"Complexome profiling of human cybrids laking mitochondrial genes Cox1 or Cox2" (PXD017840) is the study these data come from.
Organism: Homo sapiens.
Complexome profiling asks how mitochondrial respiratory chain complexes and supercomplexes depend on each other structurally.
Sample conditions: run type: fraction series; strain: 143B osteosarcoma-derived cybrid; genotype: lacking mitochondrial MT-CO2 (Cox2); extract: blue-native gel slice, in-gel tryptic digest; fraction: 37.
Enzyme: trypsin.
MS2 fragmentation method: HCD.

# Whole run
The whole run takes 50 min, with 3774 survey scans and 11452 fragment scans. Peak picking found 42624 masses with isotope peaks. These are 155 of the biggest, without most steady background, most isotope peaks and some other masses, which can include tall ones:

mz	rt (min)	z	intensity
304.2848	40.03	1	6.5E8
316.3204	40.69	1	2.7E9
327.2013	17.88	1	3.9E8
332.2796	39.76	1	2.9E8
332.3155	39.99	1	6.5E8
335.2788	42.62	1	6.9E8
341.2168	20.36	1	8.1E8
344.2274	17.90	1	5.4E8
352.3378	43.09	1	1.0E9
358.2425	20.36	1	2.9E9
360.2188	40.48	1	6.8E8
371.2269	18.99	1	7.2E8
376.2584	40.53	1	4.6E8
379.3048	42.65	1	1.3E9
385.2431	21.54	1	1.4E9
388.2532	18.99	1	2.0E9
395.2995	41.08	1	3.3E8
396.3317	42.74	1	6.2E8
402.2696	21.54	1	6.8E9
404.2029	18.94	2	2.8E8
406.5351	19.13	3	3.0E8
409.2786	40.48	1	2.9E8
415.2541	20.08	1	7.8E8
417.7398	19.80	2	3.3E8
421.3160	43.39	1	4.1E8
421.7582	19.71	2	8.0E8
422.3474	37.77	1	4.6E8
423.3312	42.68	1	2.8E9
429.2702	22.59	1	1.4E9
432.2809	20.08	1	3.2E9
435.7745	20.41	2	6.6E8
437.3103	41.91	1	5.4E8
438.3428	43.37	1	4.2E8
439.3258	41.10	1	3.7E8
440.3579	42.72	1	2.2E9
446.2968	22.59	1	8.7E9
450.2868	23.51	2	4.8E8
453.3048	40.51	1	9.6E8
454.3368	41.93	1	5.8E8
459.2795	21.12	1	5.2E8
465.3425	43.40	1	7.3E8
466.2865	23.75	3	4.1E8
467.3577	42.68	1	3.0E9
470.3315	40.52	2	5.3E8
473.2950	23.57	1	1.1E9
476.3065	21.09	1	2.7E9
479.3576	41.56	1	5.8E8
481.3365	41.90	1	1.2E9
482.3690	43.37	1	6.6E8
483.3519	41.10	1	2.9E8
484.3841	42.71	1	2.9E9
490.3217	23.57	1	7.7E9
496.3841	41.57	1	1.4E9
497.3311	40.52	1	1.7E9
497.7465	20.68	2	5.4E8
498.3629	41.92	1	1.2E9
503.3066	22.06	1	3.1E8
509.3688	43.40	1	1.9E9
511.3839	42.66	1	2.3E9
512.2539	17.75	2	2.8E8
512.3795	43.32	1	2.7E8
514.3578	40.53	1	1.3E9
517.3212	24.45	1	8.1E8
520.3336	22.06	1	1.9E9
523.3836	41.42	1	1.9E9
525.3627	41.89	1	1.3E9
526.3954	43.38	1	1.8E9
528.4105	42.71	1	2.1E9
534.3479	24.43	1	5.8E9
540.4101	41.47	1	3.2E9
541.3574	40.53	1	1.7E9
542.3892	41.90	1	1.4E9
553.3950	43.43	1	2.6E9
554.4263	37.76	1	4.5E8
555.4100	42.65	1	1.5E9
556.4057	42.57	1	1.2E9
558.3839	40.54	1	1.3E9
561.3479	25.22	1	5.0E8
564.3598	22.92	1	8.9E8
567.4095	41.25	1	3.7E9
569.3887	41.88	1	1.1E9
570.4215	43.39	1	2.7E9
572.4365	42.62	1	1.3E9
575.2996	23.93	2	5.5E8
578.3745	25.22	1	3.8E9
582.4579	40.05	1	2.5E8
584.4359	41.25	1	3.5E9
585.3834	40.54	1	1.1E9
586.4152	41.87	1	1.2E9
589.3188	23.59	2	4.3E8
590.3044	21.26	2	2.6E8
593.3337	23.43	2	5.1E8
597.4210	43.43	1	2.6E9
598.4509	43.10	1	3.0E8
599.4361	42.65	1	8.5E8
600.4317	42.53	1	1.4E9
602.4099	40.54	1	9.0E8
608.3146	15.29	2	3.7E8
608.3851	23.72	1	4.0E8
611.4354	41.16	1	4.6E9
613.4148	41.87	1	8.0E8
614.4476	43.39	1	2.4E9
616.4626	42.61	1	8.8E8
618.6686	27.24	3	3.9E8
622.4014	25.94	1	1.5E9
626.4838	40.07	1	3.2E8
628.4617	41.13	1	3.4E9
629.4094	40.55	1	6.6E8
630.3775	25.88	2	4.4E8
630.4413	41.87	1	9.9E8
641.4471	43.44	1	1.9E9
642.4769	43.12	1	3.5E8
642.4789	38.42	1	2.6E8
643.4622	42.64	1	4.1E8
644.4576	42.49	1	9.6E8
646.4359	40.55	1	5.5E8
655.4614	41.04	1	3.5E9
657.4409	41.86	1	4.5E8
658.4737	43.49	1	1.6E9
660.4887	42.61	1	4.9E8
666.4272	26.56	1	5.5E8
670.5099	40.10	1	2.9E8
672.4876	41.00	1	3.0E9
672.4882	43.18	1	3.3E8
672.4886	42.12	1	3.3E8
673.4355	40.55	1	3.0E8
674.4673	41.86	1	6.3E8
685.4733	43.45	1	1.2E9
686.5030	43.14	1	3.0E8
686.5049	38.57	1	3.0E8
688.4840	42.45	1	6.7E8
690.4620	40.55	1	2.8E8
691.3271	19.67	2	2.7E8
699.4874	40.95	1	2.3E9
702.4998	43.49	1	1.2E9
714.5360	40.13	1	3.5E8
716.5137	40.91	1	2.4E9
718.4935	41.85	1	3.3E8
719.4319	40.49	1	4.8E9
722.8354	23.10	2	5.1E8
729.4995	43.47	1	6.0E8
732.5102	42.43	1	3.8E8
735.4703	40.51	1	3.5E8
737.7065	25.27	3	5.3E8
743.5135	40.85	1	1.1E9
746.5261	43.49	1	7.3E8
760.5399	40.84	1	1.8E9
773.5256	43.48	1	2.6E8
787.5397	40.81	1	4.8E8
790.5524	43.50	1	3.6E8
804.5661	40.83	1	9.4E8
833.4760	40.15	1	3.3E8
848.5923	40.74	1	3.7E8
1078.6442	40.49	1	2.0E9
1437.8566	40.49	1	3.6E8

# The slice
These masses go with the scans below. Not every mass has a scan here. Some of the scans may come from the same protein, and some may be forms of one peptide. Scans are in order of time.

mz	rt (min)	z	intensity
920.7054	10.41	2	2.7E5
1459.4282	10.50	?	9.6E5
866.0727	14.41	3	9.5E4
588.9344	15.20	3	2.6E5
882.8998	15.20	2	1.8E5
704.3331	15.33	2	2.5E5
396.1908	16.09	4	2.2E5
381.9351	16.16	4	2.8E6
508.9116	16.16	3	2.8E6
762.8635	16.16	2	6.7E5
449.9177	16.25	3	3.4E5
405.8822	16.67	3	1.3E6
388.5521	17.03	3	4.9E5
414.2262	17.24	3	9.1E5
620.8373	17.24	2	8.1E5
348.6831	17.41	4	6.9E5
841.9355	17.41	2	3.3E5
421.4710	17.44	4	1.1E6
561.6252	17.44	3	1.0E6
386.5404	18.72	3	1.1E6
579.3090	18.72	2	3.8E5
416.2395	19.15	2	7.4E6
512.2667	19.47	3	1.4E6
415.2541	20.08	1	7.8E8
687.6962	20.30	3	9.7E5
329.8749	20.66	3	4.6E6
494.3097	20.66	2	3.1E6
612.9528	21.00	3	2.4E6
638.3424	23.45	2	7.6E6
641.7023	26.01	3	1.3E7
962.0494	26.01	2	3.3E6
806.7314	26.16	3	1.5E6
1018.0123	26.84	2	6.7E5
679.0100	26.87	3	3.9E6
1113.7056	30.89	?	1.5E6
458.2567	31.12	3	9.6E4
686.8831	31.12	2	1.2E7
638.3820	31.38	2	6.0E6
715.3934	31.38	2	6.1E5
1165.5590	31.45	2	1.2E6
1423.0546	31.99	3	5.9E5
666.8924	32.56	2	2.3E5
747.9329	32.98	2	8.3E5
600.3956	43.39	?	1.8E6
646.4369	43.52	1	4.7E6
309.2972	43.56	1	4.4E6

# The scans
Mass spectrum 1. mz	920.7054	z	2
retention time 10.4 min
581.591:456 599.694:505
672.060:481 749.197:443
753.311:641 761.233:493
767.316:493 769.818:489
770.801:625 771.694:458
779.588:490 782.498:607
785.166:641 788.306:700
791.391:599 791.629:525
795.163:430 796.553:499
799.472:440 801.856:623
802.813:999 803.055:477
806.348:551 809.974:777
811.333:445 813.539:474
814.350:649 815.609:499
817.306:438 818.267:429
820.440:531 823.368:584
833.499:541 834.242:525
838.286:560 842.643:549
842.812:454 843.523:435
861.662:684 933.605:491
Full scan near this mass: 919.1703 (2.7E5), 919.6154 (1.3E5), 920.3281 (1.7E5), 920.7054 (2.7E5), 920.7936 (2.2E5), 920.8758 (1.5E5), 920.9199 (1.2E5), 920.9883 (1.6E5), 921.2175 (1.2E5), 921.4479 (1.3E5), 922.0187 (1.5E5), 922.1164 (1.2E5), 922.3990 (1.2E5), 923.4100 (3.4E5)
Explained peaks: none
Candidate: no reliable match

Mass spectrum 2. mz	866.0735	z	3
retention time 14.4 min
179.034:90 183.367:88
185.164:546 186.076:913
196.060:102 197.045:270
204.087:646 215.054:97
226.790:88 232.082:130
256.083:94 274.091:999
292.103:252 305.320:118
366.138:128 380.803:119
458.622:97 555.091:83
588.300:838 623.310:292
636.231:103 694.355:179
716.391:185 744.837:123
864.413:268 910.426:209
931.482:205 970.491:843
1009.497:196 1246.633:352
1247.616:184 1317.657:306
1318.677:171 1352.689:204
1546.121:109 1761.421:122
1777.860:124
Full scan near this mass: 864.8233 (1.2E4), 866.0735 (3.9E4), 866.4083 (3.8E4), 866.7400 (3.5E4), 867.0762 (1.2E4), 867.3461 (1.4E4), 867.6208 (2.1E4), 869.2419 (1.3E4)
Explained peaks: [(185.16, "a2"), (186.08, "oxonium HexNAc-H2O"), (204.09, "oxonium HexNAc"), (274.09, "oxonium NeuAc-H2O"), (292.10, "oxonium NeuAc"), (366.14, "oxonium HexHexNAc"), (588.30, "y5"), (623.31, "b6"), (694.36, "b7"), (716.39, "y6"), (864.41, "y16^2+"), (910.43, "b9"), (931.48, "y8"), (970.49, "Y0^2+"), (1009.50, "b10"), (1246.63, "y11"), (1317.66, "y12"), (1352.69, "b13")]
Candidate: VIGDTHASEVSQKPNTEK plus O-linked sugar of composition HexNAc1Hex1NeuAc1 (+656.228 Da), site not determined
Confidence: 90%

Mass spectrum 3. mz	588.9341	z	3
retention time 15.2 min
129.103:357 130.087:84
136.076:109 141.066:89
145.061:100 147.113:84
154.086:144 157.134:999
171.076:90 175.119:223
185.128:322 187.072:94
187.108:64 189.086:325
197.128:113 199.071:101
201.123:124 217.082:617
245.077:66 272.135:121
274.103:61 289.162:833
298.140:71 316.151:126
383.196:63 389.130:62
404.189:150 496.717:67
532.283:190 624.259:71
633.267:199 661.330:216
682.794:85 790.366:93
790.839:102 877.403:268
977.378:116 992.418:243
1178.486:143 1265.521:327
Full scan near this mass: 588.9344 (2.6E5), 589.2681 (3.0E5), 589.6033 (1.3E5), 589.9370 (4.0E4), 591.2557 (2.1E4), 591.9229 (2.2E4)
Explained peaks: [(145.06, "int. SG"), (157.13, "a2"), (175.12, "y1"), (185.13, "b2"), (187.07, "int. GE"), (187.11, "int. VS"), (189.09, "int. SE-28"), (199.07, "int. SE-18"), (201.12, "int. LS"), (217.08, "int. SE"), (245.08, "int. ED"), (272.14, "y2-17"), (274.10, "int. SGE"), (289.16, "y2"), (298.14, "int. SEV-18"), (316.15, "int. SEV"), (383.20, "b4-18"), (389.13, "int. SGED"), (404.19, "y3"), (496.72, "y8^2+"), (532.28, "y4"), (624.26, "y11-18^2+"), (633.27, "y11^2+"), (661.33, "y5"), (682.79, "y12^2+"), (790.37, "y6"), (790.84, "y14^2+"), (877.40, "y7"), (992.42, "y8"), (1178.49, "y10"), (1265.52, "y11")]
Candidate: ALSEVSGEDSEEKDNR
Confidence: 99%

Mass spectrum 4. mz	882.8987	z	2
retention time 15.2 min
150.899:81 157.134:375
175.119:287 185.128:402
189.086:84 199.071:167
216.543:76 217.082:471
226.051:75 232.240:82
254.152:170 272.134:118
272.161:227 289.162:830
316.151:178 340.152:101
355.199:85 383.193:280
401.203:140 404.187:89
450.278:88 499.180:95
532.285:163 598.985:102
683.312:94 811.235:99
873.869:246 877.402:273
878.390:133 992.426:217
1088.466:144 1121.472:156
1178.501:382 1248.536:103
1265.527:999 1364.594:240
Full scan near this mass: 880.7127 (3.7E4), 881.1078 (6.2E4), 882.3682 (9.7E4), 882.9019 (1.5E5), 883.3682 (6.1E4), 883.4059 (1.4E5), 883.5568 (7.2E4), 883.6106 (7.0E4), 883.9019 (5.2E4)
The same neutral mass as scan 3, at another charge and at about the same time. The peaks in common include scan 3's y1, y2, y3, y4, y7, y8, y10 and y11.
Explained peaks: [(157.13, "a2"), (175.12, "y1"), (185.13, "b2"), (189.09, "int. SE-28"), (199.07, "int. SE-18"), (217.08, "int. SE"), (254.15, "b3-18"), (272.13, "y2-17"), (272.16, "b3"), (289.16, "y2"), (316.15, "int. SEV"), (383.19, "b4-18"), (401.20, "b4"), (404.19, "y3"), (532.29, "y4"), (877.40, "y7"), (992.43, "y8"), (1121.47, "y9"), (1178.50, "y10"), (1265.53, "y11"), (1364.59, "y12")]
Candidate: ALSEVSGEDSEEKDNR
Confidence: 99%

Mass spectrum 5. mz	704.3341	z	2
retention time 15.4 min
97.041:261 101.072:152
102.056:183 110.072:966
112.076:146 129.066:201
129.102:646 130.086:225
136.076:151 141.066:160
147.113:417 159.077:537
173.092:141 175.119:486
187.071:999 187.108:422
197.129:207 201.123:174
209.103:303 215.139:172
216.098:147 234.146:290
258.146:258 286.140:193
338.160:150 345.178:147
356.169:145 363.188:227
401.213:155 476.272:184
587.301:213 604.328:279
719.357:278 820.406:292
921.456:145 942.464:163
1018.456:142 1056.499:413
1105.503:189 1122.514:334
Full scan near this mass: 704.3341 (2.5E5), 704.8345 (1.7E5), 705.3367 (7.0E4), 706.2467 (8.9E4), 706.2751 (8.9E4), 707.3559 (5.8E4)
Explained peaks: [(101.07, "Q immonium"), (102.06, "E immonium"), (129.10, "y1-18"), (130.09, "y1-17"), (147.11, "y1"), (159.08, "a2"), (187.07, "b2"), (187.11, "int. VS"), (216.10, "int. NT"), (234.15, "y2"), (258.15, "a3"), (286.14, "b3"), (345.18, "y3-18"), (363.19, "y3"), (476.27, "y4"), (587.30, "y5-17"), (604.33, "y5"), (719.36, "y6"), (820.41, "y7"), (921.46, "y8"), (1105.50, "y10-17")]
Candidate: DAVSNTTN(deam)QLESK
Confidence: 98%

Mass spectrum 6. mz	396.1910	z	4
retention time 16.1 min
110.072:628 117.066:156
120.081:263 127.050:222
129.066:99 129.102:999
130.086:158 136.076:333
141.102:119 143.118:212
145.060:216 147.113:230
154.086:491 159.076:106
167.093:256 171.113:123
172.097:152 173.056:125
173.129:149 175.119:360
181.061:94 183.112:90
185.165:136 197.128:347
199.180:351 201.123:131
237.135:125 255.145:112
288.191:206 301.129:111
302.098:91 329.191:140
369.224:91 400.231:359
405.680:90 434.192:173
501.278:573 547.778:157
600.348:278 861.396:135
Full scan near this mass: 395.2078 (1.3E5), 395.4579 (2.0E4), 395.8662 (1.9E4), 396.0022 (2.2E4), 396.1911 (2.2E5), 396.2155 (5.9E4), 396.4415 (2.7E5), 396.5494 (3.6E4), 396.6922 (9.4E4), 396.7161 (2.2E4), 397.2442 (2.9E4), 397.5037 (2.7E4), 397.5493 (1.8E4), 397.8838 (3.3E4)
Explained peaks: [(110.07, "H immonium"), (117.07, "a2"), (127.05, "b2-18"), (136.08, "Y immonium"), (145.06, "b2"), (175.12, "y1"), (255.15, "y2-17"), (302.10, "int. GDE"), (329.19, "y3"), (400.23, "y4"), (501.28, "y5"), (547.78, "y9^2+"), (600.35, "y6")]
Candidate: SGDEVHYH(cam)VTAGPR
Confidence: 35%
Runners-up: SGDEVH(cam)YHVTAGPR, 30%
Positional isomers that this scan does not fully resolve.

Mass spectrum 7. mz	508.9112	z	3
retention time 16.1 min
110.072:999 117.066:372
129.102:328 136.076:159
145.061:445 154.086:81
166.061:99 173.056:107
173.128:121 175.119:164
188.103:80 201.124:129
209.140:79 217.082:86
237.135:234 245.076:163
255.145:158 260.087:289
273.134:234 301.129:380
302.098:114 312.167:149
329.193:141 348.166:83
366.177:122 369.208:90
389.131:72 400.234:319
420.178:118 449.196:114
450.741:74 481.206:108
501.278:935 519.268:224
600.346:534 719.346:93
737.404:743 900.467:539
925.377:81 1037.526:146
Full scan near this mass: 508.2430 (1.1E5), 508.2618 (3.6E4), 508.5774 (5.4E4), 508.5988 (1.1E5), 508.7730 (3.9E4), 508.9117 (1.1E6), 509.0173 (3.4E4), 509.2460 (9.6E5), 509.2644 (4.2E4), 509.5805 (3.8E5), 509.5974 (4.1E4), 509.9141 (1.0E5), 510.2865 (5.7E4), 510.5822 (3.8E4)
Explained peaks: [(110.07, "H immonium"), (117.07, "a2"), (136.08, "Y immonium"), (145.06, "b2"), (173.06, "int. GD"), (173.13, "int. VT-28"), (175.12, "y1"), (201.12, "int. VT"), (209.14, "int. VH-28"), (217.08, "int. DE-28"), (237.14, "int. VH"), (245.08, "int. DE"), (255.15, "y2-17"), (260.09, "b3"), (273.13, "int. HY-28"), (301.13, "int. HY"), (302.10, "int. GDE"), (312.17, "y3-17"), (329.19, "y3"), (348.17, "int. EVH-18"), (366.18, "int. EVH"), (369.21, "y7^2+"), (389.13, "b4"), (400.23, "y4"), (450.74, "y8^2+"), (481.21, "int. DEVH"), (501.28, "y5"), (519.27, "y9^2+"), (600.35, "y6"), (719.35, "y13^2+"), (737.40, "y7"), (900.47, "y8"), (925.38, "b8"), (1037.53, "y9")]
Candidate: SGDEVHYHVTAGPR
Confidence: 99%

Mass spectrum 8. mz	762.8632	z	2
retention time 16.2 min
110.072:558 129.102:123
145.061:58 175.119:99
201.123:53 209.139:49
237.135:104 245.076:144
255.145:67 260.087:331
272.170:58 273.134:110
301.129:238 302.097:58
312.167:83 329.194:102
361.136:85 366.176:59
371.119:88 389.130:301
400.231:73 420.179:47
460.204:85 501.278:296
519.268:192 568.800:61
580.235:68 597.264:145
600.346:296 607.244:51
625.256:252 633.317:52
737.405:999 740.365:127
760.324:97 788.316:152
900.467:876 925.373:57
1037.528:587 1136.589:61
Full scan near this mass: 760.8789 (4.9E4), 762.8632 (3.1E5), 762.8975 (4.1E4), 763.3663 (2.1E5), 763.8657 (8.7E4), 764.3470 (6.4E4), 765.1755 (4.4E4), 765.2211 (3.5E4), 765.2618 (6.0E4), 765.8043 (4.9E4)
The same neutral mass as scan 7, at another charge and at about the same time. Shared peaks include that scan's y3, y4, y5, y6, y7, y8, y9 and y9^2+.
Explained peaks: [(110.07, "H immonium"), (145.06, "b2"), (175.12, "y1"), (201.12, "int. VT"), (209.14, "int. VH-28"), (237.14, "int. VH"), (245.08, "int. DE"), (255.15, "y2-17"), (260.09, "b3"), (272.17, "y2"), (273.13, "int. HY-28"), (301.13, "int. HY"), (302.10, "int. GDE"), (312.17, "y3-17"), (329.19, "y3"), (361.14, "a4"), (366.18, "int. EVH"), (371.12, "b4-18"), (389.13, "b4"), (400.23, "y4"), (501.28, "y5"), (519.27, "y9^2+"), (568.80, "y10^2+"), (597.26, "a6"), (600.35, "y6"), (607.24, "b6-18"), (625.26, "b6"), (633.32, "y11^2+"), (737.41, "y7"), (760.32, "a7"), (788.32, "b7"), (900.47, "y8"), (925.37, "b8"), (1037.53, "y9"), (1136.59, "y10")]
Candidate: SGDEVHYHVTAGPR
Confidence: 99%

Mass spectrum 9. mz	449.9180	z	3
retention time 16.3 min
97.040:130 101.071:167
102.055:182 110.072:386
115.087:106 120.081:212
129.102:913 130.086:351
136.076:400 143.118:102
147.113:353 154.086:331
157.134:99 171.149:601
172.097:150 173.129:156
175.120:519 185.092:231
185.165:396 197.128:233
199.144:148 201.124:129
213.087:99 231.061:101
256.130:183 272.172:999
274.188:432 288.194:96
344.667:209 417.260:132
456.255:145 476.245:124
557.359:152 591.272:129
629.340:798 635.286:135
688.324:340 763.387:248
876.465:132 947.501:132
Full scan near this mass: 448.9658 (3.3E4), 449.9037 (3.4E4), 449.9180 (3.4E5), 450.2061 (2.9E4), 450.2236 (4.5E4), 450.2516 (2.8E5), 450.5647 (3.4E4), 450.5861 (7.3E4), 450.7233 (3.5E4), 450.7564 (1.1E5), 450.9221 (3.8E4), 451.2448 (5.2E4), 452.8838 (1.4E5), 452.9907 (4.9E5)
Explained peaks: [(102.06, "E immonium"), (129.10, "y1-18"), (130.09, "y1-17"), (147.11, "y1"), (171.15, "a2"), (199.14, "b2"), (635.29, "y5"), (763.39, "y6"), (876.47, "y7"), (947.50, "y8")]
Candidate: VVTTAIKEETEK
Confidence: 99%

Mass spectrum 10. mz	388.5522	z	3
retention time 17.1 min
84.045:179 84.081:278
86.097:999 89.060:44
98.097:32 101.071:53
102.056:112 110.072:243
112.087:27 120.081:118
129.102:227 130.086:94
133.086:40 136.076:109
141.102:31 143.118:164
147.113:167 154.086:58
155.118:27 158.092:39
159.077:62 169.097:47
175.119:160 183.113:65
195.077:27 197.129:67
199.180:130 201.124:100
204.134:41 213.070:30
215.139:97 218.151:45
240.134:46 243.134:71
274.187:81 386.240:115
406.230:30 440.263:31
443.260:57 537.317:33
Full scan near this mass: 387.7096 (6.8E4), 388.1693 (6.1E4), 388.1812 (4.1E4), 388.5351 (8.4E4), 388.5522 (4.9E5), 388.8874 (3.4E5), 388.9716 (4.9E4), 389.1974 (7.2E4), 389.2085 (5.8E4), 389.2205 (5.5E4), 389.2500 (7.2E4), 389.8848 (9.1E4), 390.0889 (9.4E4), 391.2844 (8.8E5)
Explained peaks: [(84.05, "E-18 immonium"), (84.08, "K-17 immonium"), (86.10, "L/I immonium"), (102.06, "E immonium"), (110.07, "H immonium"), (129.10, "y1-18"), (130.09, "y1-17"), (141.10, "int. PA-28"), (143.12, "a1"), (147.11, "y1"), (169.10, "int. PA"), (201.12, "y2-17"), (215.14, "int. LE-28"), (218.15, "y2"), (240.13, "int. PAA"), (243.13, "int. LE"), (386.24, "y4")]
Candidate: (cam)-LLEVEHPAAK
Confidence: 30%

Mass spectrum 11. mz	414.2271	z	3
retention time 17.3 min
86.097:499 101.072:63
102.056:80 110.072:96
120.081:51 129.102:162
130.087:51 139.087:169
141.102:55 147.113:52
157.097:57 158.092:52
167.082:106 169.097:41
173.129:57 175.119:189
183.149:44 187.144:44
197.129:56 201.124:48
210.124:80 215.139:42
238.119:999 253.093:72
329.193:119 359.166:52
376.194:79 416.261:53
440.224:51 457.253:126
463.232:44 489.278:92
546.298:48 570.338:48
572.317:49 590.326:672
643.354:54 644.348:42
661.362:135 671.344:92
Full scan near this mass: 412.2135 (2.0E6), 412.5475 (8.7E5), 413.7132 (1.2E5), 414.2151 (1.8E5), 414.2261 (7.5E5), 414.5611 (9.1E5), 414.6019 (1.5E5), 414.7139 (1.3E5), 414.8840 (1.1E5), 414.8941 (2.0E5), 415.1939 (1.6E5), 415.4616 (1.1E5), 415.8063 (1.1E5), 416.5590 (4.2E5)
Explained peaks: [(86.10, "L/I immonium"), (101.07, "Q immonium"), (102.06, "E immonium"), (158.09, "y1-17"), (169.10, "b2-17"), (175.12, "y1"), (329.19, "y3"), (440.22, "y4-17"), (457.25, "y4"), (570.34, "y5"), (671.34, "b6")]
Candidate: GKQDLEIQGPR
Confidence: 90%

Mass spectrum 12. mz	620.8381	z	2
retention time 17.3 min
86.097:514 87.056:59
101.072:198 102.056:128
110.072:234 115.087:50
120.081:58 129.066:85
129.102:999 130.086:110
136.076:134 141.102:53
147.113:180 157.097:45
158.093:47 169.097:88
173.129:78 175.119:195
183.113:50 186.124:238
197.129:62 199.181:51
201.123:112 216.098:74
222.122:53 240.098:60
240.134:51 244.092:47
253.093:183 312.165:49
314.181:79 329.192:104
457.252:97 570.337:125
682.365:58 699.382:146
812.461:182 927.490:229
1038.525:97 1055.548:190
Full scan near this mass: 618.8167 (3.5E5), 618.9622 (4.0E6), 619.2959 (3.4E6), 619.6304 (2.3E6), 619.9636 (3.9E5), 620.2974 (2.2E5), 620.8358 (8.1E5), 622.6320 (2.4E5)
The same neutral mass as scan 11, at another charge and at about the same time. The peaks in common include scan 11's y1, y3, y4 and y5.
Explained peaks: [(86.10, "L/I immonium"), (101.07, "Q immonium"), (102.06, "E immonium"), (158.09, "y1-17"), (169.10, "b2-17"), (175.12, "y1"), (186.12, "b2"), (216.10, "int. QD-28"), (244.09, "int. QD"), (312.17, "y3-17"), (314.18, "b3"), (329.19, "y3"), (457.25, "y4"), (570.34, "y5"), (699.38, "y6"), (812.46, "y7"), (927.49, "y8"), (1038.53, "y9-17"), (1055.55, "y9")]
Candidate: GKQDLEIQGPR
Confidence: 99%

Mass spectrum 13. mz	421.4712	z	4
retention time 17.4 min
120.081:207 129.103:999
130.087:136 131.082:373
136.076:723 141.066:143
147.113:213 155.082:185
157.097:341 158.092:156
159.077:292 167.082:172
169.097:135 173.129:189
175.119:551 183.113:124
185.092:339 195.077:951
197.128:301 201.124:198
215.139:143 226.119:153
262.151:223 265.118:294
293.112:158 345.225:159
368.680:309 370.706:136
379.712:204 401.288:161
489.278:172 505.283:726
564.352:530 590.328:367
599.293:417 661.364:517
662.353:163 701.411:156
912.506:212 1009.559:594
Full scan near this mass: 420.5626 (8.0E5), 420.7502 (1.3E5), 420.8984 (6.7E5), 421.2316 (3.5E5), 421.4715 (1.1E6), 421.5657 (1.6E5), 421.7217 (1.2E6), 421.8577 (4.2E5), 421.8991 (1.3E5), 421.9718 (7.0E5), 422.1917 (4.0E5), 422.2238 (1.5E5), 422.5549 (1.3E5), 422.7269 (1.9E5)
Explained peaks: [(131.08, "a2"), (136.08, "Y immonium"), (141.07, "b2-18"), (158.09, "y1-17"), (159.08, "b2"), (175.12, "y1"), (401.29, "y3"), (505.28, "y9^2+"), (564.35, "y4"), (701.41, "y5"), (912.51, "y8"), (1009.56, "y9")]
Candidate: ASGTNDKPGGPHYILR
Confidence: 90%

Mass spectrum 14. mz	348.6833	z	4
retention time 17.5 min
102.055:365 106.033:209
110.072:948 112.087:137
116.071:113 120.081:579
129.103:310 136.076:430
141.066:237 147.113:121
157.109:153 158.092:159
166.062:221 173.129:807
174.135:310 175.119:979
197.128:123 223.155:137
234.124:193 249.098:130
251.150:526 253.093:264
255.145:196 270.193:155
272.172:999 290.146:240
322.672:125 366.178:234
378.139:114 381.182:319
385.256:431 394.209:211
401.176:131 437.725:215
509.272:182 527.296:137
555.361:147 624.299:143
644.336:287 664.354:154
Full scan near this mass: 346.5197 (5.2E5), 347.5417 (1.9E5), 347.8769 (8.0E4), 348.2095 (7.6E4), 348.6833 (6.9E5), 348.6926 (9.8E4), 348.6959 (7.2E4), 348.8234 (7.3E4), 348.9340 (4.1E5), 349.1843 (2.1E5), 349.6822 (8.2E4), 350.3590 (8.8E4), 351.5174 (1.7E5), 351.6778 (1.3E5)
Explained peaks: none
Candidate: no peptide assigned

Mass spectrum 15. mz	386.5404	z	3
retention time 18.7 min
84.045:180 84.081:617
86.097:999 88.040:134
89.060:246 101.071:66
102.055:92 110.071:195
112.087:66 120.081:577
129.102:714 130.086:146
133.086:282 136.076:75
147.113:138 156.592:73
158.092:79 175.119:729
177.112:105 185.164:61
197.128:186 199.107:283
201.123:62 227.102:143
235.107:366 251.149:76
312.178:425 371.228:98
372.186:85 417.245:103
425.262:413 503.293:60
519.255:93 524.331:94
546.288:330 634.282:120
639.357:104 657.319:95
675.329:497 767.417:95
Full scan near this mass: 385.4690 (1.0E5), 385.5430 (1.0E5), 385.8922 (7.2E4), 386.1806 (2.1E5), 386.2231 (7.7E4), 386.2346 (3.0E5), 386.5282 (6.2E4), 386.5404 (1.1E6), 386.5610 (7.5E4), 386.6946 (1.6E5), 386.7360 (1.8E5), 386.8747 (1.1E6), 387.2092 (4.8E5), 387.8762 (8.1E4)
Explained peaks: [(84.05, "Q-17 immonium"), (84.08, "K-17 immonium"), (86.10, "L/I immonium"), (88.04, "a1"), (101.07, "Q immonium"), (110.07, "H immonium"), (112.09, "R-17 immonium"), (120.08, "F immonium"), (156.59, "y2^2+"), (158.09, "y1-17"), (175.12, "y1"), (235.11, "a2"), (251.15, "int. LH"), (312.18, "y2"), (372.19, "int. KQD"), (425.26, "y3"), (519.26, "b4"), (524.33, "y4"), (634.28, "b5"), (639.36, "y5"), (767.42, "y6")]
Candidate: DFKQDVLHR
Confidence: 99%

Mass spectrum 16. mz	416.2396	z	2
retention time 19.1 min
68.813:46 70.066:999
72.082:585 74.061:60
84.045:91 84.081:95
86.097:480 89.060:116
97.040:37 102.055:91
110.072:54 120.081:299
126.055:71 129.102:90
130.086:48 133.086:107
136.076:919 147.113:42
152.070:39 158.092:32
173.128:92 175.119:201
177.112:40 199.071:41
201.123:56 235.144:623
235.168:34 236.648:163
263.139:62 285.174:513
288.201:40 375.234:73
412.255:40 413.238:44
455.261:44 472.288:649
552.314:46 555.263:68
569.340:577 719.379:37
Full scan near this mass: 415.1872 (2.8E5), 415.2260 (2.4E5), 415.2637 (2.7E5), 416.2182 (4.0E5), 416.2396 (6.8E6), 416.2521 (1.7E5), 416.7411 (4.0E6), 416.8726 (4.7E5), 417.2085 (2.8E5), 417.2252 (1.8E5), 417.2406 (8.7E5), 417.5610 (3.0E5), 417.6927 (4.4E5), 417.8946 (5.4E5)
Explained peaks: [(70.07, "P immonium"), (72.08, "V immonium"), (86.10, "L/I immonium"), (136.08, "Y immonium"), (158.09, "y1-17"), (173.13, "int. SL-28"), (175.12, "y1"), (201.12, "int. SL"), (235.14, "a2"), (236.65, "y4^2+"), (263.14, "b2"), (285.17, "y5^2+"), (288.20, "y2"), (375.23, "y3"), (455.26, "y4-17"), (472.29, "y4"), (552.31, "y5-17"), (569.34, "y5")]
Candidate: YVPPSLR
Confidence: 99%

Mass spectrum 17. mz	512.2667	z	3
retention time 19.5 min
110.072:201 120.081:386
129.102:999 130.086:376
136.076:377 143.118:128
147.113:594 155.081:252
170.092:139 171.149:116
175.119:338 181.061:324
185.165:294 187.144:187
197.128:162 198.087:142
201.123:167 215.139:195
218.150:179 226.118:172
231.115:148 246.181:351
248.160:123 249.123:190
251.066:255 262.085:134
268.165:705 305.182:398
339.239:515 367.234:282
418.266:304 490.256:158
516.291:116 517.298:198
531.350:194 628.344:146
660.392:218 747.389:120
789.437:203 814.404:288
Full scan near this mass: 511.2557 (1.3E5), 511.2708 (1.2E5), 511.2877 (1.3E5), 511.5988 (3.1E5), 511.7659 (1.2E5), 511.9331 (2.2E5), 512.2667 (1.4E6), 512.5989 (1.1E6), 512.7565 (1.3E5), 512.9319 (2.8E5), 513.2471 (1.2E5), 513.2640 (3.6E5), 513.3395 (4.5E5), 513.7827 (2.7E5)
Explained peaks: [(129.10, "y1-18"), (130.09, "y1-17"), (147.11, "y1"), (198.09, "b2-64"), (201.12, "y4-17^2+"), (248.16, "y2"), (262.09, "b2"), (305.18, "y3"), (418.27, "y4"), (516.29, "y9^2+"), (531.35, "y5"), (628.34, "y11-18^2+"), (660.39, "y6"), (789.44, "y7")]
Candidate: NM(ox)EINKEELLGTK
Confidence: 99%

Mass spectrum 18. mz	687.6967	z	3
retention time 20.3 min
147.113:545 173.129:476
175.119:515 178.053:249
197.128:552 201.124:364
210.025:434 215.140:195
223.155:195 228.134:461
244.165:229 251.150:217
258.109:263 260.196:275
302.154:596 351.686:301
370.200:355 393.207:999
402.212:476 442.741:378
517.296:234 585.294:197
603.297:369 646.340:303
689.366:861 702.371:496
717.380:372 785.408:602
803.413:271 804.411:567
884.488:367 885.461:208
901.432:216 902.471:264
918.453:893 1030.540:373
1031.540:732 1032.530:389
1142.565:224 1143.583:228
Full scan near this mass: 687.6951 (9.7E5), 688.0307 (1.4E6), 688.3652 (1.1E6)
Explained peaks: [(147.11, "y1"), (173.13, "int. VT-28"), (201.12, "int. VT"), (223.16, "a2"), (228.13, "int. QV"), (251.15, "b2"), (258.11, "int. EQ"), (260.20, "y2"), (302.15, "b5^2+"), (351.69, "b6^2+"), (370.20, "b3-18"), (393.21, "b7-18^2+"), (402.21, "b7^2+"), (442.74, "b8-18^2+"), (517.30, "y4"), (585.29, "b5-18"), (603.30, "b5"), (646.34, "y5"), (702.37, "b6"), (717.38, "y6"), (785.41, "b7-18"), (803.41, "b7"), (804.41, "y7"), (884.49, "b8-18"), (885.46, "b8-17"), (901.43, "b16^2+"), (902.47, "b8"), (918.45, "y8"), (1030.54, "b9"), (1031.54, "y9"), (1142.57, "y10-17")]
Candidate: HIHSQVTVQINSAEQEIK
Confidence: 99%

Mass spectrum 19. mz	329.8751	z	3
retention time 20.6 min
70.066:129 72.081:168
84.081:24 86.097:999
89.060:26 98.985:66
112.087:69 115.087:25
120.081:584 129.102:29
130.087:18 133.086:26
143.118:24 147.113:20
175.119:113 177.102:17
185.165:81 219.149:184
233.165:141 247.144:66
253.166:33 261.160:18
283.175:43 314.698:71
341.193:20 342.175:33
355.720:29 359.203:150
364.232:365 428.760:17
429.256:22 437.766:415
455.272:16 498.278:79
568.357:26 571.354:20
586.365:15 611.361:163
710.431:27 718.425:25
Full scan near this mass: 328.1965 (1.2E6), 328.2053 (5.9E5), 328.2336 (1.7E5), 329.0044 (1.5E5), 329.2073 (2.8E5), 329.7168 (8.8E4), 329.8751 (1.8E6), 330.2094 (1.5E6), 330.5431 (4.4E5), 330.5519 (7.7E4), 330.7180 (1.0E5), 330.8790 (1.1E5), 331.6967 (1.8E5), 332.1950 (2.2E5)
Explained peaks: [(70.07, "P immonium"), (72.08, "V immonium"), (86.10, "L/I immonium"), (112.09, "R-17 immonium"), (120.08, "F immonium"), (175.12, "y1"), (219.15, "int. FV-28"), (233.17, "a2"), (247.14, "int. FV"), (261.16, "b2"), (314.70, "y5^2+"), (341.19, "y3-18"), (342.18, "y3-17"), (355.72, "y6-17^2+"), (359.20, "y3"), (364.23, "y6^2+"), (428.76, "y7-18^2+"), (429.26, "y7-17^2+"), (437.77, "y7^2+"), (498.28, "y4-17"), (611.36, "y5-17"), (710.43, "y6-17")]
Candidate: LFVIRPSR
Confidence: 99%

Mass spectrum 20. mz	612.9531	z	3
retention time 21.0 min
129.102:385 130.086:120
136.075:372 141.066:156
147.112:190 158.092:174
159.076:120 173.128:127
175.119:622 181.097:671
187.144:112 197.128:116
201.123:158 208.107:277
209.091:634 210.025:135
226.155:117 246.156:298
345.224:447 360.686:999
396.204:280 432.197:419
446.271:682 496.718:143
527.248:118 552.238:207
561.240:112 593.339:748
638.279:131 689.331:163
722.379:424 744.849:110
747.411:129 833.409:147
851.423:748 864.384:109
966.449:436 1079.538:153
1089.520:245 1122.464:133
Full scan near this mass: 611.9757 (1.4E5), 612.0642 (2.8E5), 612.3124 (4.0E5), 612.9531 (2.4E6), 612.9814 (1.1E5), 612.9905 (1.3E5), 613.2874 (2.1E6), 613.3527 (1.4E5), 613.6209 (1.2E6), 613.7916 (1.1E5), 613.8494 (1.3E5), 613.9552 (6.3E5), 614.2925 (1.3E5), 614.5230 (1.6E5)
Explained peaks: [(141.07, "int. GT-18"), (158.09, "y1-17"), (159.08, "int. GT"), (173.13, "int. TV-28"), (175.12, "y1"), (201.12, "int. TV"), (208.11, "b2-18"), (209.09, "b2-17"), (246.16, "y2"), (345.22, "y3"), (446.27, "y4"), (552.24, "b5-18"), (593.34, "y5"), (722.38, "y6"), (833.41, "y7-18"), (851.42, "y7"), (966.45, "y8"), (1079.54, "y9")]
Candidate: QPE(cam)GTGMIDEEFTVAR
Confidence: 35%
Runners-up: (cam)-QPEGTGMIDEEFTVAR, 20%; QPEGTGM(cam)IDEEFTVAR, 5%
Positional isomers that this scan does not fully resolve.

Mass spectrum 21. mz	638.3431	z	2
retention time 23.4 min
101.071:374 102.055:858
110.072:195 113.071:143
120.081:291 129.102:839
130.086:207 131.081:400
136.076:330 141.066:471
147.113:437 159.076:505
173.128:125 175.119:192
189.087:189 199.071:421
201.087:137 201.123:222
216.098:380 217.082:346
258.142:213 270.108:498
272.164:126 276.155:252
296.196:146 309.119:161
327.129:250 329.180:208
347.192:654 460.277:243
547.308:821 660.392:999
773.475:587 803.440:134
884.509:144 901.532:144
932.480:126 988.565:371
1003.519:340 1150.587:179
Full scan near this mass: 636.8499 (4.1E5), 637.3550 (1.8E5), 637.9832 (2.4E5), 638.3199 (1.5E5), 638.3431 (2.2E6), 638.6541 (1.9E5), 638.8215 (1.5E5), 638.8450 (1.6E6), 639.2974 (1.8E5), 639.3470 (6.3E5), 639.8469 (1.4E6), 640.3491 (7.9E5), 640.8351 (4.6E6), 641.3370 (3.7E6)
Explained peaks: [(101.07, "Q immonium"), (102.06, "E immonium"), (129.10, "y1-18"), (130.09, "y1-17"), (131.08, "a2"), (141.07, "b2-18"), (147.11, "y1"), (159.08, "b2"), (173.13, "int. LS-28"), (189.09, "int. SE-28"), (199.07, "int. SE-18"), (201.09, "int. AE"), (201.12, "int. LS"), (216.10, "int. SQ"), (217.08, "int. SE"), (258.14, "y2-18"), (270.11, "b3-18"), (276.16, "y2"), (329.18, "y3-18"), (347.19, "y3"), (460.28, "y4"), (547.31, "y5"), (660.39, "y6"), (773.48, "y7"), (884.51, "y8-17"), (901.53, "y8"), (988.57, "y9")]
Candidate: ASESQILSIAEK
Confidence: 99%

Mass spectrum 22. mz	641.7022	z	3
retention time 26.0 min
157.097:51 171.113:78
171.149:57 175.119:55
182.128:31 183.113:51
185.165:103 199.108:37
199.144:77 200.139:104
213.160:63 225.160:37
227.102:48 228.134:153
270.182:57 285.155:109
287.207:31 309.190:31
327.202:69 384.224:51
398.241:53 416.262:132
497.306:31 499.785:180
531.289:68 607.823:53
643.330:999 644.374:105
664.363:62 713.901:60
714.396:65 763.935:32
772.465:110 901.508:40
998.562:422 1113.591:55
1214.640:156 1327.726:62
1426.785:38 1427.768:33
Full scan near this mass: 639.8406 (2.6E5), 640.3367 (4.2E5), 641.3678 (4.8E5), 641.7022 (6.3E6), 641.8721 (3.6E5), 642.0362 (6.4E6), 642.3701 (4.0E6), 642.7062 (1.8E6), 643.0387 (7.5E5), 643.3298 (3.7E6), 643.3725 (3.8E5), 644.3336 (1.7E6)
Explained peaks: [(157.10, "int. GV"), (171.11, "b2"), (171.15, "int. VV-28"), (175.12, "y1"), (185.17, "int. VI-28"), (199.11, "int. PE-28"), (199.14, "int. VV"), (200.14, "int. VQ-28"), (213.16, "int. VI"), (227.10, "int. PE"), (228.13, "int. VQ"), (270.18, "b3"), (285.16, "int. GVQ"), (327.20, "int. VQV"), (384.22, "int. GVQV"), (398.24, "b4"), (416.26, "y3"), (497.31, "b5"), (499.79, "y8^2+"), (531.29, "y4"), (607.82, "y10^2+"), (644.37, "y5"), (664.36, "y11^2+"), (713.90, "y12^2+"), (714.40, "y12^2+ isotope"), (772.47, "y6"), (901.51, "y7"), (998.56, "y8"), (1113.59, "y9"), (1214.64, "y10"), (1327.73, "y11"), (1426.79, "y12")]
Candidate: LGVQVVITDPEKLDQIR
Confidence: 99%

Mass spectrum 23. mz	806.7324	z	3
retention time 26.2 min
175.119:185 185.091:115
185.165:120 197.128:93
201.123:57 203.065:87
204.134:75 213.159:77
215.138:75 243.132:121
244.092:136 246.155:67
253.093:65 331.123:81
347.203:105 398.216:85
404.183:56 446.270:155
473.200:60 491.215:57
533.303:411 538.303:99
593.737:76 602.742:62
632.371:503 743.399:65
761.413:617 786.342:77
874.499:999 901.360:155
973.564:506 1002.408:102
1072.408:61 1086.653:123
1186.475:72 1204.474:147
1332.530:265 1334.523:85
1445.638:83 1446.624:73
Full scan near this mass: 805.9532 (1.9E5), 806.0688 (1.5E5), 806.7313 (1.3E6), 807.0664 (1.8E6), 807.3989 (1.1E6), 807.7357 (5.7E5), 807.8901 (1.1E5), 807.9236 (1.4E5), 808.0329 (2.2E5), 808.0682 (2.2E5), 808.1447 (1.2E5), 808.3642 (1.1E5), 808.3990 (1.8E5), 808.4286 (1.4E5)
Explained peaks: [(175.12, "y1"), (185.17, "int. LV-28"), (201.12, "int. VT"), (203.07, "int. SD"), (213.16, "int. LV"), (215.14, "int. LE-28"), (243.13, "int. LE"), (244.09, "int. DQ"), (246.16, "y2"), (253.09, "int. HD"), (331.12, "int. SDQ"), (347.20, "y3"), (398.22, "b3"), (446.27, "y4"), (533.30, "y5"), (593.74, "b11-18^2+"), (602.74, "b11^2+"), (632.37, "y6"), (743.40, "y7-18"), (761.41, "y7"), (786.34, "b7"), (874.50, "y8"), (901.36, "b8"), (973.56, "y9"), (1002.41, "b9"), (1086.65, "y10"), (1186.48, "b11-18"), (1204.47, "b11"), (1332.53, "b12")]
Candidate: FIHDGSEDTSDQLVLEVSVTAR
Confidence: 99%

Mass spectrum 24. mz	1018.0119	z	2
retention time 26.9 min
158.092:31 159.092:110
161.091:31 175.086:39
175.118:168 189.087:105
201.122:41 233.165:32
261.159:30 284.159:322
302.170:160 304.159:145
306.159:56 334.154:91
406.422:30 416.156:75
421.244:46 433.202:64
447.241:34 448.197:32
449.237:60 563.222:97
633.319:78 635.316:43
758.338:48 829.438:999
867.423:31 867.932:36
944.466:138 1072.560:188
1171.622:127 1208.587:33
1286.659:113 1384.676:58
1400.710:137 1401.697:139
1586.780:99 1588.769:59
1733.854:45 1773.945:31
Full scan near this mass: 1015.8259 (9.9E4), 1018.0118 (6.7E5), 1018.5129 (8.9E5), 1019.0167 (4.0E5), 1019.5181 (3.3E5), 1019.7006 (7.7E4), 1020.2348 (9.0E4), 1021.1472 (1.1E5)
Explained peaks: [(158.09, "y1-17"), (159.09, "W immonium"), (161.09, "a2"), (175.12, "y1"), (189.09, "b2"), (201.12, "int. SI"), (233.17, "int. IF-28"), (261.16, "int. IF"), (284.16, "b3-18"), (302.17, "b3"), (304.16, "y2"), (306.16, "int. FW-28"), (334.15, "int. FW"), (416.16, "int. WND"), (421.24, "a4"), (433.20, "y3"), (447.24, "int. IFW"), (448.20, "int. FWN"), (449.24, "b4"), (563.22, "int. FWND"), (633.32, "y5"), (635.32, "b5"), (829.44, "y7"), (867.42, "y14^2+"), (867.93, "y14^2+ isotope"), (944.47, "y8"), (1072.56, "y9"), (1171.62, "y10"), (1286.66, "y11"), (1384.68, "b12-18"), (1400.71, "y12"), (1586.78, "y13"), (1733.85, "y14")]
Candidate: TSIFWNDVKDPVSIEER
Confidence: 99%

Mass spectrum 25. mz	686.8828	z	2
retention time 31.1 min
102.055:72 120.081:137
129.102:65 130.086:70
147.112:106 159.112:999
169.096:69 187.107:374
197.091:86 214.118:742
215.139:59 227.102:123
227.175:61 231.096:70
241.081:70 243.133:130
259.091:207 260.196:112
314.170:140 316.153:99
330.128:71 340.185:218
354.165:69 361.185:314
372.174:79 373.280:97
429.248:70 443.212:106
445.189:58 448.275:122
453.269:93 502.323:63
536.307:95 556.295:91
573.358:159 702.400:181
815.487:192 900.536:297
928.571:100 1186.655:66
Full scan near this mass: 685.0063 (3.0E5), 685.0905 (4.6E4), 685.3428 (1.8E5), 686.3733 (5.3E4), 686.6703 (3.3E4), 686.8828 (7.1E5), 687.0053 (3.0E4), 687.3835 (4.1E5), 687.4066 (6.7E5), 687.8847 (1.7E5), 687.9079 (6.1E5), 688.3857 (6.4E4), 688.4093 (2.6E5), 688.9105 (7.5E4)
Explained peaks: [(102.06, "E immonium"), (129.10, "y1-18"), (130.09, "y1-17"), (147.11, "y1"), (159.11, "a2"), (169.10, "b2-18"), (187.11, "b2"), (215.14, "int. EL-28"), (227.18, "int. LL"), (231.10, "int. EE-28"), (241.08, "int. EE-18"), (243.13, "int. EL"), (259.09, "int. EE"), (260.20, "y2"), (314.17, "int. LEA"), (316.15, "b3"), (330.13, "int. EAE"), (354.17, "int. EEL-18"), (372.17, "int. EEL"), (373.28, "y3"), (443.21, "int. LEAE"), (445.19, "b4"), (502.32, "y4"), (573.36, "y5"), (702.40, "y6"), (815.49, "y7"), (928.57, "y8"), (1186.66, "y10")]
Candidate: SVEELLEAELLK
Confidence: 99%

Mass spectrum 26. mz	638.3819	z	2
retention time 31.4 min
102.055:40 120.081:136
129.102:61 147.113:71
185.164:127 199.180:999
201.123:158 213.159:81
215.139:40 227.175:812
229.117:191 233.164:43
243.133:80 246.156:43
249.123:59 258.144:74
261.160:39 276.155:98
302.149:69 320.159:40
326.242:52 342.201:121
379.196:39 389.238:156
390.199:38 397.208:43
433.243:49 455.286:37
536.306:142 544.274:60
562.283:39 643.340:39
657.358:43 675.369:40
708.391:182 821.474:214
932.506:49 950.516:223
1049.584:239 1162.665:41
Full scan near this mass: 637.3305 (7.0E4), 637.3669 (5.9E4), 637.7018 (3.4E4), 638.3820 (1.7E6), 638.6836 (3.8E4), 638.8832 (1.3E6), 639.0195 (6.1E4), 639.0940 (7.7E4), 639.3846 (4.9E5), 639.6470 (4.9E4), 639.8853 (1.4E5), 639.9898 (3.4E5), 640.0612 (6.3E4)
Explained peaks: [(102.06, "E immonium"), (120.08, "F immonium"), (129.10, "y1-18"), (147.11, "y1"), (185.16, "int. LV-28"), (199.18, "a2"), (201.12, "int. VE-28"), (213.16, "int. LV"), (215.14, "int. EL-28"), (227.18, "b2"), (229.12, "int. VE"), (233.16, "int. FL-28"), (243.13, "int. EL"), (249.12, "int. TF"), (258.14, "y2-18"), (261.16, "int. FL"), (276.16, "y2"), (302.15, "int. ATF-18"), (320.16, "int. ATF"), (326.24, "b3"), (342.20, "int. LVE"), (389.24, "y3"), (390.20, "int. FLE"), (433.24, "int. LATF"), (455.29, "b4"), (536.31, "y4"), (708.39, "y6"), (821.47, "y7"), (932.51, "y8-18"), (950.52, "y8"), (1049.58, "y9"), (1162.67, "y10")]
Candidate: ILVELATFLEK
Confidence: 99%

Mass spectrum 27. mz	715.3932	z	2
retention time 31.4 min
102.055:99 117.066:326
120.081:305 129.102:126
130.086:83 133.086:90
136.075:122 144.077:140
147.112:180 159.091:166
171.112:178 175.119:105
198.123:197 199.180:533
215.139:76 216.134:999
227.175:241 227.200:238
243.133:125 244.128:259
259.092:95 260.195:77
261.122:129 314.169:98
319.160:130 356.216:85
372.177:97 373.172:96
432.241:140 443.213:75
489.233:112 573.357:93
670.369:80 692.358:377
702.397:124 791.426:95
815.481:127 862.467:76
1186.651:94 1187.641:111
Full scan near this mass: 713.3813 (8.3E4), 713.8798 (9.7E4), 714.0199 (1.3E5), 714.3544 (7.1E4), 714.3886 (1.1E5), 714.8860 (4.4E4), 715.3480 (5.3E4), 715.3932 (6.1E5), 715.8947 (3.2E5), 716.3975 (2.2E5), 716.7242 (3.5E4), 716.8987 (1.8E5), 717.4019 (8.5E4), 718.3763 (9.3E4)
Compared with scan 25, the neutral mass is about 57.02 Da heavier. Shared peaks include that scan's y1, y2, y5, y6, y7 and y10. Shifted by that mass: that scan's b2 to 244.13, b3 to 373.17.
Explained peaks: [(102.06, "E immonium"), (117.07, "a1"), (129.10, "y1-18"), (130.09, "y1-17"), (147.11, "y1"), (216.13, "a2"), (244.13, "b2"), (260.20, "y2"), (314.17, "int. LEA"), (356.22, "int. ELL"), (372.18, "int. EEL"), (373.17, "b3"), (443.21, "int. LEAE"), (573.36, "y5"), (702.40, "y6"), (815.48, "y7"), (1186.65, "y10")]
Candidate: (cam)-SVEELLEAELLK
Confidence: 65%

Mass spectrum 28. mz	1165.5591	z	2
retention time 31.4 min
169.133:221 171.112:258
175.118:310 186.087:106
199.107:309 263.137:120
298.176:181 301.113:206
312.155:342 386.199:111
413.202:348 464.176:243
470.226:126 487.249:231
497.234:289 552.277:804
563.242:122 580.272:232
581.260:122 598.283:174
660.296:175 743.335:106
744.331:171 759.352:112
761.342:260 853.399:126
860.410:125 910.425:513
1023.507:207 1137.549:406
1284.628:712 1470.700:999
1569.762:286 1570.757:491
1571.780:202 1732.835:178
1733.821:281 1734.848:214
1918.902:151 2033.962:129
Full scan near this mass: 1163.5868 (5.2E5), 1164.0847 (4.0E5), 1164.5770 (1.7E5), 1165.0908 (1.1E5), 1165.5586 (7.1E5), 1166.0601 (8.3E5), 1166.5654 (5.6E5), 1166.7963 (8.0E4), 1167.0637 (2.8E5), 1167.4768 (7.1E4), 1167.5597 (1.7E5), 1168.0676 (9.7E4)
Explained peaks: [(171.11, "a2"), (175.12, "y1"), (186.09, "int. GQ"), (199.11, "b2"), (263.14, "int. YV"), (298.18, "b3"), (301.11, "int. DGQ"), (312.16, "int. PVD"), (413.20, "b4"), (464.18, "int. DGQY"), (470.23, "b5"), (497.23, "int. PVDGQ"), (552.28, "y4"), (580.27, "b6-18"), (581.26, "b6-17"), (598.28, "b6"), (660.30, "int. PVDGQY"), (743.34, "b7-18"), (761.34, "b7"), (853.40, "y7"), (860.41, "b8"), (910.43, "y8"), (1023.51, "y9"), (1137.55, "y10"), (1284.63, "y11"), (1470.70, "y12"), (1569.76, "y13"), (1570.76, "y13 isotope"), (1732.84, "y14")]
Candidate: TPVDGQYVWFNIGSVDTFER
Confidence: 99%

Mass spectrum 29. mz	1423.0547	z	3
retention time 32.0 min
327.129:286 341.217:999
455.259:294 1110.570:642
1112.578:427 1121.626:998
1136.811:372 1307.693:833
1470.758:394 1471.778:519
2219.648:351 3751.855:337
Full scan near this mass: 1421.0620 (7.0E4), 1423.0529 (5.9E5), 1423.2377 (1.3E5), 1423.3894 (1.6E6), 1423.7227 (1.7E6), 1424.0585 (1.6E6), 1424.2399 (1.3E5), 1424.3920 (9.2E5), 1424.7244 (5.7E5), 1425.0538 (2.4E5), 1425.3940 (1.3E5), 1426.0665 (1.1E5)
Explained peaks: [(341.22, "y3"), (455.26, "y4"), (1110.57, "b10"), (1121.63, "y10"), (1307.69, "y12"), (1470.76, "y13")]
Candidate: TTEIIHSTLNPTWDQTIIFDEVEIYGEPQTVLQNPPK
Confidence: 60%

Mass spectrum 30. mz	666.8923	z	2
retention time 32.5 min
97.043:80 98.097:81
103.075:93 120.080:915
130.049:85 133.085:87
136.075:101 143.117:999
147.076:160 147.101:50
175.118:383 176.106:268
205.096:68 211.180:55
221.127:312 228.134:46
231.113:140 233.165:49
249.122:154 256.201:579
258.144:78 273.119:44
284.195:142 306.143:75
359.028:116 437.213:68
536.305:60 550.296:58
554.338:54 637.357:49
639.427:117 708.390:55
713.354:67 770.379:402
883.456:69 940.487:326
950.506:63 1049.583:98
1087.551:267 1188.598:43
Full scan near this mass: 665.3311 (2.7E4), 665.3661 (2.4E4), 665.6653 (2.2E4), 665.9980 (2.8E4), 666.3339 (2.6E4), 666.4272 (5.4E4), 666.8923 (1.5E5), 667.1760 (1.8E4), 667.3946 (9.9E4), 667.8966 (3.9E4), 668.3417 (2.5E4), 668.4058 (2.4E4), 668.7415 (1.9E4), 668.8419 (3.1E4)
Compared with scan 26, the neutral mass is about 57.02 Da heavier. The peaks in common include scan 26's y4, y6, y8 and y9. Shifted by that mass: that scan's b2 to 284.20.
Explained peaks: [(120.08, "F immonium"), (143.12, "a1"), (221.13, "int. TF-28"), (231.11, "int. TF-18"), (249.12, "int. TF"), (256.20, "a2"), (258.14, "y2-18"), (284.20, "b2"), (536.31, "y4"), (637.36, "y5"), (708.39, "y6"), (950.51, "y8"), (1049.58, "y9")]
Candidate: (cam)-ILVELATFLEK
Confidence: 70%

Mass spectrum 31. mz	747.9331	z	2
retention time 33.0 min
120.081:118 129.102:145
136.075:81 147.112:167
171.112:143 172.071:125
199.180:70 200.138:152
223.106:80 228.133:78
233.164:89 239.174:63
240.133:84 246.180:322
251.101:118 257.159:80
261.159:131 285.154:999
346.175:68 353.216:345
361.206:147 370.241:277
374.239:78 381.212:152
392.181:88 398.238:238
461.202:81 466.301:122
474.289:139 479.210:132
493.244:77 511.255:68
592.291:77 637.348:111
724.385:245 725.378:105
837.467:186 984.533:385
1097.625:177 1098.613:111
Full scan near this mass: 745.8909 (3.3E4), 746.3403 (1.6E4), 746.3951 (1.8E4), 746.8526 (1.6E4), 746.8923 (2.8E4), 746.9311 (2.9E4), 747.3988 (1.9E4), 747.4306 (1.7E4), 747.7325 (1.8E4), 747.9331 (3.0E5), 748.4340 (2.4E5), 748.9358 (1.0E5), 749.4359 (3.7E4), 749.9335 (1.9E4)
Explained peaks: [(120.08, "F immonium"), (129.10, "y1-18"), (136.08, "Y immonium"), (147.11, "y1"), (171.11, "b2"), (172.07, "int. GN"), (200.14, "int. NL-28"), (223.11, "int. SY-28"), (228.13, "int. NL"), (233.16, "int. LF-28"), (246.18, "y2"), (251.10, "int. SY"), (257.16, "a3"), (261.16, "int. LF"), (285.15, "b3"), (361.21, "y3"), (370.24, "a4"), (374.24, "int. LLF"), (381.21, "b4-17"), (392.18, "int. YLD"), (398.24, "b4"), (474.29, "y4"), (479.21, "int. SYLD"), (511.26, "int. FLSY"), (637.35, "y5"), (724.39, "y6"), (837.47, "y7"), (984.53, "y8"), (1097.63, "y9")]
Candidate: IGNLLFLSYLDVK
Confidence: 99%

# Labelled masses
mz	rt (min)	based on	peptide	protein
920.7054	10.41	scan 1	unassigned	-
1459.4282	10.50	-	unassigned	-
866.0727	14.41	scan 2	VIGDTHASEVSQKPNTEK with O-linked sugar of composition HexNAc1Hex1NeuAc1 (+656.228 Da); the site is not settled	MIA3
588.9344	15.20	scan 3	ALSEVSGEDSEEKDNR	LRRC8C
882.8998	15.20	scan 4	ALSEVSGEDSEEKDNR	LRRC8C
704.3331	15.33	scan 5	DAVSNTTN(deam)QLESK	KTN1
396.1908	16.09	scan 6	SGDEVHYH(cam)VTAGPR (only a guess)	CSPG4, if the peptide is right
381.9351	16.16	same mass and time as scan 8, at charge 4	SGDEVHYHVTAGPR	CSPG4
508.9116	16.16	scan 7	SGDEVHYHVTAGPR	CSPG4
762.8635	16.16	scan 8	SGDEVHYHVTAGPR	CSPG4
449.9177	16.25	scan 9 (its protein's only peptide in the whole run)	VVTTAIKEETEK	DST (rests on one peptide)
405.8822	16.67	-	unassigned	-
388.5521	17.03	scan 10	(cam)-LLEVEHPAAK (only a guess)	TCP1, if the peptide is right
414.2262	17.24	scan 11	GKQDLEIQGPR	TRAPPC8
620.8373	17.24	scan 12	GKQDLEIQGPR	TRAPPC8
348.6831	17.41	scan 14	unassigned	-
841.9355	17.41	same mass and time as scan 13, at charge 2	ASGTNDKPGGPHYILR	ALDH4A1
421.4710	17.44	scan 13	ASGTNDKPGGPHYILR	ALDH4A1
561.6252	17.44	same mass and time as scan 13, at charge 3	ASGTNDKPGGPHYILR	ALDH4A1
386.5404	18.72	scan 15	DFKQDVLHR	MACF1 (or a close relative)
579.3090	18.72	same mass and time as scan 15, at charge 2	DFKQDVLHR	MACF1 (or a close relative)
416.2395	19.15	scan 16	YVPPSLR	EIF3G (or a close relative)
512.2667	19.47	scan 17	NM(ox)EINKEELLGTK	MRPS35
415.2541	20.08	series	probably an ethoxylated polymer, one of a series with steps of C2H4O	-
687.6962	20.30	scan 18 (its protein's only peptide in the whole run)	HIHSQVTVQINSAEQEIK	IKBIP (rests on one peptide)
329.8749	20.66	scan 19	LFVIRPSR	NDUFB5
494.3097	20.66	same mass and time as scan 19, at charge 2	LFVIRPSR	NDUFB5
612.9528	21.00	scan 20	QPE(cam)GTGMIDEEFTVAR (only a guess)	KIF5B, if the peptide is right
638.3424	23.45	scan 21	ASESQILSIAEK	MIA3
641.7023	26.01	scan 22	LGVQVVITDPEKLDQIR	TCP1
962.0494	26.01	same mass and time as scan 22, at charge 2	LGVQVVITDPEKLDQIR	TCP1
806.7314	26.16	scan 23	FIHDGSEDTSDQLVLEVSVTAR	CSPG4
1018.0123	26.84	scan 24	TSIFWNDVKDPVSIEER	EIF3B
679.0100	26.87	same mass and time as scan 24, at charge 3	TSIFWNDVKDPVSIEER	EIF3B
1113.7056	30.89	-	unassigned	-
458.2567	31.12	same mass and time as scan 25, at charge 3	SVEELLEAELLK	KTN1
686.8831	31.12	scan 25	SVEELLEAELLK	KTN1
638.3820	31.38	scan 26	ILVELATFLEK	MYOF
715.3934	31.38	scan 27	(cam)-SVEELLEAELLK (uncertain)	KTN1, if the peptide is right
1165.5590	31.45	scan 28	TPVDGQYVWFNIGSVDTFER	AFG3L2
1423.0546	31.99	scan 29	TTEIIHSTLNPTWDQTIIFDEVEIYGEPQTVLQNPPK (uncertain)	MYOF, if the peptide is right
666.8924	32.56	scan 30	(cam)-ILVELATFLEK (uncertain)	MYOF, if the peptide is right
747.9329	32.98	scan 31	IGNLLFLSYLDVK	LRRC8C
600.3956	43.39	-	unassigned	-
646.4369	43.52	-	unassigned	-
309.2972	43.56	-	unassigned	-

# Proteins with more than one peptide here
- Scans 2 and 21: 2 peptides of Transport and Golgi organization protein 1 homolog (MIA3, Q5JRA6). These scans cover residues 981-992 and 1089-1106 of its 1907 residues.
- Scans 3, 4 and 31: 2 peptides of Volume-regulated anion channel subunit LRRC8C (LRRC8C, Q8TDW0). These scans cover residues 174-189 and 748-760 of its 803 residues.
- Scans 5 and 25: 2 peptides of Kinectin (KTN1, Q86UP2). These scans cover residues 431-443 and 812-823 of its 1357 residues. Scan 27 may belong here too.
- Scans 7, 8 and 23: 2 peptides of Chondroitin sulfate proteoglycan 4 (CSPG4, Q6UVK1). These scans cover residues 506-527 and 1160-1173 of its 2322 residues. Scan 6 may belong here too.